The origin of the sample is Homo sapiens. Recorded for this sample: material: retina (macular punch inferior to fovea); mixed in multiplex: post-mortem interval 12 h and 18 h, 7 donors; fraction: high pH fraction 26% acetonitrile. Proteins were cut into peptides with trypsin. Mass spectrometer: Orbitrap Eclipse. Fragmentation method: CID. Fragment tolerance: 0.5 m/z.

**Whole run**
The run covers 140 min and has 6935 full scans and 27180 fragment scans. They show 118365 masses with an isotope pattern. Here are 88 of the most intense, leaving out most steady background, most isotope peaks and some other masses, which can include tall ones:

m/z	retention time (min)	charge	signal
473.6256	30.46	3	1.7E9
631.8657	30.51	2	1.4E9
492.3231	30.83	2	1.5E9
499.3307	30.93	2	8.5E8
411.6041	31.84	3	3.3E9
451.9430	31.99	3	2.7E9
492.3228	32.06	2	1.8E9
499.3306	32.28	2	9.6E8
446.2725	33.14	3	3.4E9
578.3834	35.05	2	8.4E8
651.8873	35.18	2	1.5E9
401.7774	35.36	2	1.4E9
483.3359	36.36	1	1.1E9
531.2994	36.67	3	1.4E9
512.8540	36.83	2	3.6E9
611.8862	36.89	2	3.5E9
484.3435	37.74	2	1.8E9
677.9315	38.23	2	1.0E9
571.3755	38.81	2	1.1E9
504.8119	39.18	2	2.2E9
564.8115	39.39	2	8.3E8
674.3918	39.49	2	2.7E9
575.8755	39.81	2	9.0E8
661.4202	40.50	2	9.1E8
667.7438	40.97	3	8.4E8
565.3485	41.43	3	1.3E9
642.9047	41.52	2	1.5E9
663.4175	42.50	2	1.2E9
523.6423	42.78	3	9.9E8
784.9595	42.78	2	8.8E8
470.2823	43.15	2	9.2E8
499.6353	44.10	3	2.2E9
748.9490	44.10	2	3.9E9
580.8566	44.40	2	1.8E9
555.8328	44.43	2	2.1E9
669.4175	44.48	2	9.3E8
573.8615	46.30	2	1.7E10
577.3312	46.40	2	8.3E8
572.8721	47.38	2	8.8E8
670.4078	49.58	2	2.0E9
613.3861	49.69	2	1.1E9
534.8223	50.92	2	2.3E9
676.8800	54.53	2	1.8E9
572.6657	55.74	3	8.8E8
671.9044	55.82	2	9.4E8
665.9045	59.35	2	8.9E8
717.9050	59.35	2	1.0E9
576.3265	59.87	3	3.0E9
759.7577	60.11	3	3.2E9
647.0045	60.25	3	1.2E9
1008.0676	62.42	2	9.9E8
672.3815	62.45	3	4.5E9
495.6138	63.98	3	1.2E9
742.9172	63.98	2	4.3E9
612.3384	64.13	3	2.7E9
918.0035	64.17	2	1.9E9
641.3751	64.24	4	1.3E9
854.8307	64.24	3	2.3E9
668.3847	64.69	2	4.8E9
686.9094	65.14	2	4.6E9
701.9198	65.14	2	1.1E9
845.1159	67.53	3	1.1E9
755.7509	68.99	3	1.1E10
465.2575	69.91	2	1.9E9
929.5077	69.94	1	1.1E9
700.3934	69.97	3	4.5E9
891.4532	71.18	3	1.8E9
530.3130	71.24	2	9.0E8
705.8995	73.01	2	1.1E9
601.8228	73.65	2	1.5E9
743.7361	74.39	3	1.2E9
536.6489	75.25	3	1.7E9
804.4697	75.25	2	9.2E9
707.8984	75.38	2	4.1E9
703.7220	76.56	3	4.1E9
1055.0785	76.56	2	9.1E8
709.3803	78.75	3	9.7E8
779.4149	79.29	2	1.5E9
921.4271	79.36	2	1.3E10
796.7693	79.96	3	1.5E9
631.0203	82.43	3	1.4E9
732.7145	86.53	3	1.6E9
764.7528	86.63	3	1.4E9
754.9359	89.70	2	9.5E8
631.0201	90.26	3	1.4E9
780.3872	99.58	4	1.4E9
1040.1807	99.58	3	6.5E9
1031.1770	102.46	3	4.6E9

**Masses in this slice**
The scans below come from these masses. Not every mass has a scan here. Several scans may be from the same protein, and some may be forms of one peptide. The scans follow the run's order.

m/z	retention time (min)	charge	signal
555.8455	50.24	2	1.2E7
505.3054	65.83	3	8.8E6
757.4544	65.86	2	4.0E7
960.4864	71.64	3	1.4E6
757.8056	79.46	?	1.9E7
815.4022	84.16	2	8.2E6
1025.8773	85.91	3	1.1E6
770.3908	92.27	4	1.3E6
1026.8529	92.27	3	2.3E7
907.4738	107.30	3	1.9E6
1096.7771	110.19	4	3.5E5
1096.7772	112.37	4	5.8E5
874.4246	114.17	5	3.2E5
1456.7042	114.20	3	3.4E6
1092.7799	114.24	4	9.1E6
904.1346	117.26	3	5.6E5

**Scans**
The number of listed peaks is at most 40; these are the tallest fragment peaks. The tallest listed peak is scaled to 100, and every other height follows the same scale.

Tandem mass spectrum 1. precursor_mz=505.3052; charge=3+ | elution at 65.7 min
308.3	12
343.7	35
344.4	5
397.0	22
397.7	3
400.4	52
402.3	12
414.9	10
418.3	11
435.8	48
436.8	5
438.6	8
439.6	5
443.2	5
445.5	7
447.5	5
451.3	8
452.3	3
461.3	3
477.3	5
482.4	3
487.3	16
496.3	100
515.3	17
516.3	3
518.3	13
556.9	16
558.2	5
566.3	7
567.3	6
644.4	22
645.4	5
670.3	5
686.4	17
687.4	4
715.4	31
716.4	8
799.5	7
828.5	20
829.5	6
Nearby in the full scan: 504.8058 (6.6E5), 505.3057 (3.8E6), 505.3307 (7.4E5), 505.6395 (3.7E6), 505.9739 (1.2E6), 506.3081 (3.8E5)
ID: (tmtpro)-VNPALAELNLR
Probability: 99%
Other possibilities: -
Protein: Ribonuclease inhibitor (RNH1, P13489)
Assignments:
308.3,b3^2+
343.7,b4^2+
400.4,b5^2+
402.3,y3
414.9,y7^2+
435.8,b6^2+
515.3,y4
516.3,y4 13C
518.3,b2
556.9,b8^2+
644.4,y5
645.4,y5 13C
670.3,b10^2+
686.4,b4
687.4,b4 13C
715.4,y6
716.4,y6 13C
799.5,b5
828.5,y7
829.5,y7 13C

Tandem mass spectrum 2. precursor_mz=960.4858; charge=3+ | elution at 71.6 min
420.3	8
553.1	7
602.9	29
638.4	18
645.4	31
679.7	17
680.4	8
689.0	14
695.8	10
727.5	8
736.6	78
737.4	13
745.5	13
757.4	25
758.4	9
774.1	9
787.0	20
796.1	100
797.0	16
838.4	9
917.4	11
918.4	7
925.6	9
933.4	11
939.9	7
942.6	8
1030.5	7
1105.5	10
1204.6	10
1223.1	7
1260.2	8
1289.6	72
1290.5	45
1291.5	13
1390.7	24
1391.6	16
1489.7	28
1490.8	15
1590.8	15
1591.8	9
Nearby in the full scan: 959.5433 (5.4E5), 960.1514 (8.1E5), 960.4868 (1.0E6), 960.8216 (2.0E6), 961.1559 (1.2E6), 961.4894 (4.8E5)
ID: (tmtpro)-DPSM(ox)SPLGVATLTPSSTC(cam)PSLVEGR
Probability: 90%
Other possibilities: -
Protein: Kinesin-like protein KIF1A (KIF1A, Q12756)
Assignments:
420.3,b1
602.9,b9^2+
638.4,b10^2+
645.4,y12^2+
689.0,b11^2+
695.8,y13^2+
736.6,b12-18^2+
745.5,b12^2+
757.4,y7
758.4,y7 13C
787.0,b13-18^2+
796.1,b13^2+
838.4,b5 or y16^2+
917.4,y8
918.4,y8 13C
1030.5,b7-18
1105.5,y10 or b8
1204.6,b9
1260.2,b22^2+
1289.6,y12
1290.5,y12 13C
1390.7,y13
1391.6,y13 13C
1489.7,b12
1490.8,b12 13C
1590.8,b13
1591.8,b13 13C

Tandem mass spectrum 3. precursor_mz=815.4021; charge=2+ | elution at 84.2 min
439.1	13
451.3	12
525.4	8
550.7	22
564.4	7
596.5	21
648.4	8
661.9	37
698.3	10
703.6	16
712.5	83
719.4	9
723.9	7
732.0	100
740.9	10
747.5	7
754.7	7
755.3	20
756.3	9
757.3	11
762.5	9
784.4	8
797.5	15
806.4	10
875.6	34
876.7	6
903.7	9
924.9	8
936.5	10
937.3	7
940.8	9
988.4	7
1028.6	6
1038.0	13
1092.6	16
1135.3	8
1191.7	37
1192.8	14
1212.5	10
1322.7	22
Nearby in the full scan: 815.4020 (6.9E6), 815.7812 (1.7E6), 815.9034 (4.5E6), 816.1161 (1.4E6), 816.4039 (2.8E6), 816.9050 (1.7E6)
ID: (tmtpro)-ITENIGC(cam)VMTGM
Probability: 99%
Other possibilities: -
Protein: Proteasome subunit alpha type-6 (PSMA6, P60900)
Assignments:
439.1,y4
648.4,b3
698.3,y6
755.3,y7
756.3,y7 13C
762.5,b4
806.4,p-18^2+
875.6,b5
876.7,b5 13C
1092.6,b7
1191.7,b8
1192.8,b8 13C
1212.5,y11
1322.7,b9

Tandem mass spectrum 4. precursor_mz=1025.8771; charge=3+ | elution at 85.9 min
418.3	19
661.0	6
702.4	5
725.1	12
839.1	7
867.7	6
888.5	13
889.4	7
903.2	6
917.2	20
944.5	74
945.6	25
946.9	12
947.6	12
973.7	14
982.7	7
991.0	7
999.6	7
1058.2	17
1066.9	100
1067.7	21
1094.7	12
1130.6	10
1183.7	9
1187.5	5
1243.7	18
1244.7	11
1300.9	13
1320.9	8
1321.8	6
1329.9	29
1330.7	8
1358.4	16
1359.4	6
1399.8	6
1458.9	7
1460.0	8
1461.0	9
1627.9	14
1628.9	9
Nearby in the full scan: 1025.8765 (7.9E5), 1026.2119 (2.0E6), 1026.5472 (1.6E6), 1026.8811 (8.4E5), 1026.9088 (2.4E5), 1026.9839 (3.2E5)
ID: (tmtpro)-LPGAWDPAAHQGGNGVLLEGELIDVSR
Probability: 99%
Other possibilities: -
Protein: Isoform C15orf38-AP3S2 of Arpin (ARPIN, Q7Z6K5-2) (or a close relative)
Assignments:
418.3,b1
661.0,b10^2+
702.4,y6
725.1,b11^2+
839.1,b14^2+
867.7,b15^2+
888.5,y8
889.4,y8 13C
917.2,b16^2+
944.5,b6
945.6,b6 13C
946.9,y18^2+
973.7,b17^2+
982.7,y19^2+
999.6,y9-18
1066.9,y21^2+
1094.7,b19^2+
1130.6,y10
1183.7,b9
1187.5,b21^2+
1243.7,y11
1244.7,y11 13C
1300.9,b23^2+
1320.9,b10 or y26-18^2+
1329.9,y26^2+
1358.4,b24^2+
1399.8,y13
1627.9,y16
1628.9,y16 13C

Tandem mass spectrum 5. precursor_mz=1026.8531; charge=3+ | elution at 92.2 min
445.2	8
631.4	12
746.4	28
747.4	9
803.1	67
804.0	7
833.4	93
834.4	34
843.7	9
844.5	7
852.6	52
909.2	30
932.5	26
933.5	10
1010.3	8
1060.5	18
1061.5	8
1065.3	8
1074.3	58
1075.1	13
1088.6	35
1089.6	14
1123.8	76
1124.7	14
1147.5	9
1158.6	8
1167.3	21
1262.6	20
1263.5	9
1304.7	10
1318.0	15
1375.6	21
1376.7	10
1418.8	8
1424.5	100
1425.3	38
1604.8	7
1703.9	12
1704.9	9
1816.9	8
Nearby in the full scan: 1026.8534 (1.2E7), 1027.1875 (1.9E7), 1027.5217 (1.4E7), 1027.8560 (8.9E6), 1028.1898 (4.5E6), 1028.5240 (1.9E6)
ID: (tmtpro)-LVTDQNISENWVIDSGAVSDWNVGR
Probability: 99%
Other possibilities: -
Protein: Isoform 2 of Low molecular weight phosphotyrosine protein phosphatase (ACP1, P24666-2)
Assignments:
445.2,y4
631.4,y5
746.4,y6
747.4,y6 13C
803.1,b11^2+
833.4,y7
834.4,y7 13C
843.7,b12-18^2+
844.5,b5-17
852.6,b12^2+
909.2,b13^2+
932.5,y8
933.5,y8 13C
1010.3,b15^2+
1060.5,y10
1061.5,y10 13C
1065.3,b17-18^2+
1074.3,b17^2+
1088.6,b7
1089.6,b7 13C
1123.8,b18^2+
1147.5,y11
1167.3,b19^2+
1262.6,y12
1263.5,y12 13C
1304.7,b9
1318.0,b21^2+
1375.6,y13
1376.7,y13 13C
1418.8,b10
1424.5,b23^2+
1604.8,b11
1703.9,b12
1704.9,b12 13C
1816.9,b13

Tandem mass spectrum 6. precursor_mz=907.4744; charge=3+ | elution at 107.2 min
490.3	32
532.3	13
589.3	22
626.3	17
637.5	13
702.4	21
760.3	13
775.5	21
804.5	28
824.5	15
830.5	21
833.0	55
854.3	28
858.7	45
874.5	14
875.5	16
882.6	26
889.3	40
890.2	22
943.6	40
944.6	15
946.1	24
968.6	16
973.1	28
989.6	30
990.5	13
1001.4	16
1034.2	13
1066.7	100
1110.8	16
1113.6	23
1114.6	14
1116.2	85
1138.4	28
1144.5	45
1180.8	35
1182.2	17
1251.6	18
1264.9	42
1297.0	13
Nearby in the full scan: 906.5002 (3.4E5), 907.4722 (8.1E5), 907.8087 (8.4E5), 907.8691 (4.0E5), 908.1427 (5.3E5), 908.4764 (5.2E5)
ID: (tmtpro)-ELDLSN(deam)NC(cam)LGDAGILQLVESVR
Probability: 45%
Other possibilities: (tmtpro)-ELDLSNN(deam)C(cam)LGDAGILQLVESVR (40%); other (15%)
The site of the modification is ambiguous.
Protein: Ribonuclease inhibitor (RNH1, P13489)
Assignments for the leading candidate:
490.3,y4
589.3,y5
626.3,b8^2+
702.4,y6
775.5,b4
804.5,b12^2+
830.5,y7
833.0,b13^2+
889.3,b14^2+
943.6,y8
944.6,y8 13C
946.1,b15^2+
1066.7,b17^2+
1113.6,y10
1114.6,y10 13C
1116.2,b18^2+
1144.5,y21^2+
1180.8,b19^2+
1251.6,b8
1264.9,b21-18^2+

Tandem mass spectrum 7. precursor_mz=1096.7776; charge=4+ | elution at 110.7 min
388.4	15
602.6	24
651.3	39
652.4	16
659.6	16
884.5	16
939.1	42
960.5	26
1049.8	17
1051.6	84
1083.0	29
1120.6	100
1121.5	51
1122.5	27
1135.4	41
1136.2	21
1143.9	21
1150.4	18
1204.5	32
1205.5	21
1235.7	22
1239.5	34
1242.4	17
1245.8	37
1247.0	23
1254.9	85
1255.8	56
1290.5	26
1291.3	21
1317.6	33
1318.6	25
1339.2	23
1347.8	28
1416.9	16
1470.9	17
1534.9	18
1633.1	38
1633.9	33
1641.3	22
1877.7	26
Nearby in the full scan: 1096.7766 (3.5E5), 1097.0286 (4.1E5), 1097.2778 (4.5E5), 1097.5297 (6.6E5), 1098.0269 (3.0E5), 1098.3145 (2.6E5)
ID: (tmtpro)-DYC(cam)GC(cam)MIIEDEDAPISITLDDTK(tmtpro)PDGSLPAIM(ox)GF
Probability: 80%
Other possibilities: (tmtpro)-DYC(cam)GC(cam)MIIEDEDAPISITLDDTK(tmtpro)PDGSLP(ox)AIMGF (10%)
The site of the modification is ambiguous.
Protein: Amine oxidase [flavin-containing] A (MAOA, P21397)
Assignments for the leading candidate:
651.3,y6
652.4,y6 13C
939.1,b13^2+
960.5,b5
1049.8,y17^2+
1120.6,y11
1121.5,y11 13C
1143.9,b17^2+
1204.5,b7
1205.5,b7 13C
1245.8,y21-18^2+
1254.9,y21^2+
1290.5,y22^2+
1317.6,b8
1318.6,b8 13C
1339.2,y23-17^2+ or y23-18^2+
1347.8,y23^2+
1416.9,b22^2+
1633.1,b23^2+

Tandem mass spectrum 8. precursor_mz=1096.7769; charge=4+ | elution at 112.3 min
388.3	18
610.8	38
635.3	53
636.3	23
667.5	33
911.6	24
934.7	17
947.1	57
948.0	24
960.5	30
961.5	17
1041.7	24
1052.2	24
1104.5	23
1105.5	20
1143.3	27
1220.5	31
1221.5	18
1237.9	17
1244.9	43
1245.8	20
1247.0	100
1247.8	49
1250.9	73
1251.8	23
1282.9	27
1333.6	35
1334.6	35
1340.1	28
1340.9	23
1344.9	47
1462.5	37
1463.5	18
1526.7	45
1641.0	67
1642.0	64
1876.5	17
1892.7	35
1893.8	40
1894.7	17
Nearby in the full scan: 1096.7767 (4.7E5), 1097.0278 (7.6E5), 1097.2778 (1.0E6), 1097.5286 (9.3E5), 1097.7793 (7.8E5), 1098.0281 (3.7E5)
ID: (tmtpro)-DYC(cam)GC(cam)M(ox)IIEDEDAPISITLDDTK(tmtpro)PDGSLPAIMGF
Probability: 90%
Other possibilities: -
Protein: Amine oxidase [flavin-containing] A (MAOA, P21397)
Assignments:
610.8,b7^2+
635.3,y6
636.3,y6 13C
667.5,b8^2+
911.6,b12^2+
934.7,y15^2+
947.1,b13^2+
960.5,b5
961.5,b5 13C
1041.7,y17^2+
1052.2,b15^2+
1104.5,y11
1105.5,y11 13C
1143.3,b17-18^2+
1220.5,b7
1221.5,b7 13C
1237.9,y21-18^2+
1247.0,y21^2+
1333.6,b8
1334.6,b8 13C
1340.1,y23^2+
1462.5,b9
1463.5,b9 13C
1526.7,y26^2+
1641.0,b23^2+
1892.7,b13
1893.8,b13 13C

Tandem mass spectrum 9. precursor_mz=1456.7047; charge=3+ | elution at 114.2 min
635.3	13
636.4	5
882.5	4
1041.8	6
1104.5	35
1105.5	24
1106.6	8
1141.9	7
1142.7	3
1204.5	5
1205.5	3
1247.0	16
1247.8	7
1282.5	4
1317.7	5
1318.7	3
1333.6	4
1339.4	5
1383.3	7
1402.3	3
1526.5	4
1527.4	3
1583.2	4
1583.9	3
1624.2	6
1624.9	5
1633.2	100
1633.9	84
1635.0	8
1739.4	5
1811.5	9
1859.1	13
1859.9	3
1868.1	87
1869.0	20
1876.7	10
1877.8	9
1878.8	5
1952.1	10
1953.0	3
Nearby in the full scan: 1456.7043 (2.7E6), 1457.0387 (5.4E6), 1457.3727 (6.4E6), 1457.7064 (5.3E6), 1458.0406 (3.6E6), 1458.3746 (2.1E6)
Against scan 8, the neutral mass is about 15.99 Da lighter. Recurring here: scan 8's y6, y11, y17^2+, y21^2+ and y26^2+. Moved by the same mass, divided by the ion's charge: scan 8's b7 to 1204.5, b8 to 1317.7, b13 to 1876.7, b23^2+ to 1633.2.
ID: (tmtpro)-DYC(cam)GC(cam)MIIEDEDAPISITLDDTK(tmtpro)PDGSLPAIMGF
Probability: 90%
Other possibilities: -
Protein: Amine oxidase [flavin-containing] A (MAOA, P21397)
Assignments:
635.3,y6
636.4,y6 13C
1041.8,y17^2+
1104.5,y11
1105.5,y11 13C
1141.9,y19^2+
1204.5,b7
1205.5,b7 13C
1247.0,y21^2+
1282.5,y22^2+
1317.7,b8
1318.7,b8 13C
1526.5,y26^2+
1633.2,b23^2+
1868.1,y15
1869.0,y15 13C
1876.7,b13
1877.8,b13 13C

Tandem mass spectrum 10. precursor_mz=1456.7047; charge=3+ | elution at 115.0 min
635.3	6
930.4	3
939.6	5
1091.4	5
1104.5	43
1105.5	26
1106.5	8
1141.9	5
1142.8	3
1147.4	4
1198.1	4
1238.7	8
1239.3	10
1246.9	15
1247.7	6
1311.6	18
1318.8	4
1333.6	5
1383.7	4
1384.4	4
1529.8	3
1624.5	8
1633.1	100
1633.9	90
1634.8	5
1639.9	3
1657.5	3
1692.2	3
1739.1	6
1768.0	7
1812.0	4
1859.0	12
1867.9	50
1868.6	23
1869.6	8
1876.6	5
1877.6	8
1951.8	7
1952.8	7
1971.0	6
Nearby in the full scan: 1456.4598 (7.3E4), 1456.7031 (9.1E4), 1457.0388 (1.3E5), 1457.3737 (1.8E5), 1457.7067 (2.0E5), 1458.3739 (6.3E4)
Same precursor as scan 9. Recurring here: that scan's b13, b23^2+, y6, y11, y15, y19^2+ and y21^2+.
ID: (tmtpro)-DYC(cam)GC(cam)MIIEDEDAPISITLDDTK(tmtpro)PDGSLPAIMGF
Probability: 90%
Other possibilities: -
Protein: Amine oxidase [flavin-containing] A (MAOA, P21397)
Assignments:
635.3,y6
1091.4,b6
1104.5,y11
1105.5,y11 13C
1141.9,y19^2+
1198.1,y20^2+
1246.9,y21^2+
1633.1,b23^2+
1739.1,b25^2+
1867.9,y15
1876.6,b13
1951.8,b30^2+

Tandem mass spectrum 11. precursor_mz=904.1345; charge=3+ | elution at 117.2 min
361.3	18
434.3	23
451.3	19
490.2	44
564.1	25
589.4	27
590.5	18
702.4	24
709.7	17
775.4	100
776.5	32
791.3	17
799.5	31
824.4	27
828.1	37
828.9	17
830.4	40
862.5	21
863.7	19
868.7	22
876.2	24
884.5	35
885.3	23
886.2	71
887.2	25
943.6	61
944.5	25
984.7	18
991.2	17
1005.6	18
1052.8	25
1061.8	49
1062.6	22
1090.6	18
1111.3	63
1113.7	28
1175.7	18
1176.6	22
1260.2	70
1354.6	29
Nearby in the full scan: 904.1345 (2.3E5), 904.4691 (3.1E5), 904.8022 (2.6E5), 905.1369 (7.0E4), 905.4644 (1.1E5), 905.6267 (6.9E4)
ID: (tmtpro)-ELDLSNNC(triox)LGDAGILQLVESVR
Probability: 80%
Other possibilities: other (20%)
Protein: Ribonuclease inhibitor (RNH1, P13489), if the peptide is right
Assignments:
361.3,y3
434.3,b1
490.2,y4
589.4,y5
702.4,y6
775.4,b4
776.5,b4 13C
799.5,b12^2+
828.1,b13^2+
830.4,y7
862.5,b5
884.5,b14^2+
943.6,y8
944.5,y8 13C
1052.8,b17-18^2+
1061.8,b17^2+
1090.6,b7
1111.3,b18^2+
1113.7,y10
1175.7,b19^2+
1354.6,b9

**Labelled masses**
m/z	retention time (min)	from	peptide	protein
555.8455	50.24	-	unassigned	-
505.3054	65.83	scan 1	(tmtpro)-VNPALAELNLR	RNH1
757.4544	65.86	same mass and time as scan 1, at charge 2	(tmtpro)-VNPALAELNLR	RNH1
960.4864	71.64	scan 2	(tmtpro)-DPSM(ox)SPLGVATLTPSSTC(cam)PSLVEGR	KIF1A
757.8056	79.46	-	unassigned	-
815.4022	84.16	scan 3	(tmtpro)-ITENIGC(cam)VMTGM	PSMA6
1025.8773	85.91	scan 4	(tmtpro)-LPGAWDPAAHQGGNGVLLEGELIDVSR	ARPIN (or a close relative)
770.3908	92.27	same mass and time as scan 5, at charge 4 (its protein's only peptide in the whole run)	(tmtpro)-LVTDQNISENWVIDSGAVSDWNVGR	ACP1 (rests on one peptide)
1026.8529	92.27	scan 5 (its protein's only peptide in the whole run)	(tmtpro)-LVTDQNISENWVIDSGAVSDWNVGR	ACP1 (rests on one peptide)
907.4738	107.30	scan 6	(tmtpro)-ELDLSN(deam)NC(cam)LGDAGILQLVESVR (site uncertain)	RNH1
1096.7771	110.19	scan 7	(tmtpro)-DYC(cam)GC(cam)MIIEDEDAPISITLDDTK(tmtpro)PDGSLPAIM(ox)GF (site uncertain)	MAOA
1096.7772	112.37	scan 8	(tmtpro)-DYC(cam)GC(cam)M(ox)IIEDEDAPISITLDDTK(tmtpro)PDGSLPAIMGF	MAOA
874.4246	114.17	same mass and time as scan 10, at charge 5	(tmtpro)-DYC(cam)GC(cam)MIIEDEDAPISITLDDTK(tmtpro)PDGSLPAIMGF	MAOA
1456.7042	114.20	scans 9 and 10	(tmtpro)-DYC(cam)GC(cam)MIIEDEDAPISITLDDTK(tmtpro)PDGSLPAIMGF	MAOA
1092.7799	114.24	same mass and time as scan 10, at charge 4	(tmtpro)-DYC(cam)GC(cam)MIIEDEDAPISITLDDTK(tmtpro)PDGSLPAIMGF	MAOA
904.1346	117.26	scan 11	(tmtpro)-ELDLSNNC(triox)LGDAGILQLVESVR (uncertain)	RNH1, if the peptide is right

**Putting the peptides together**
- Scans 1 and 6: 2 peptides of Ribonuclease inhibitor (RNH1, P13489). These scans cover residues 54-64 and 402-423 of its 461 residues. Scan 11 may belong here too.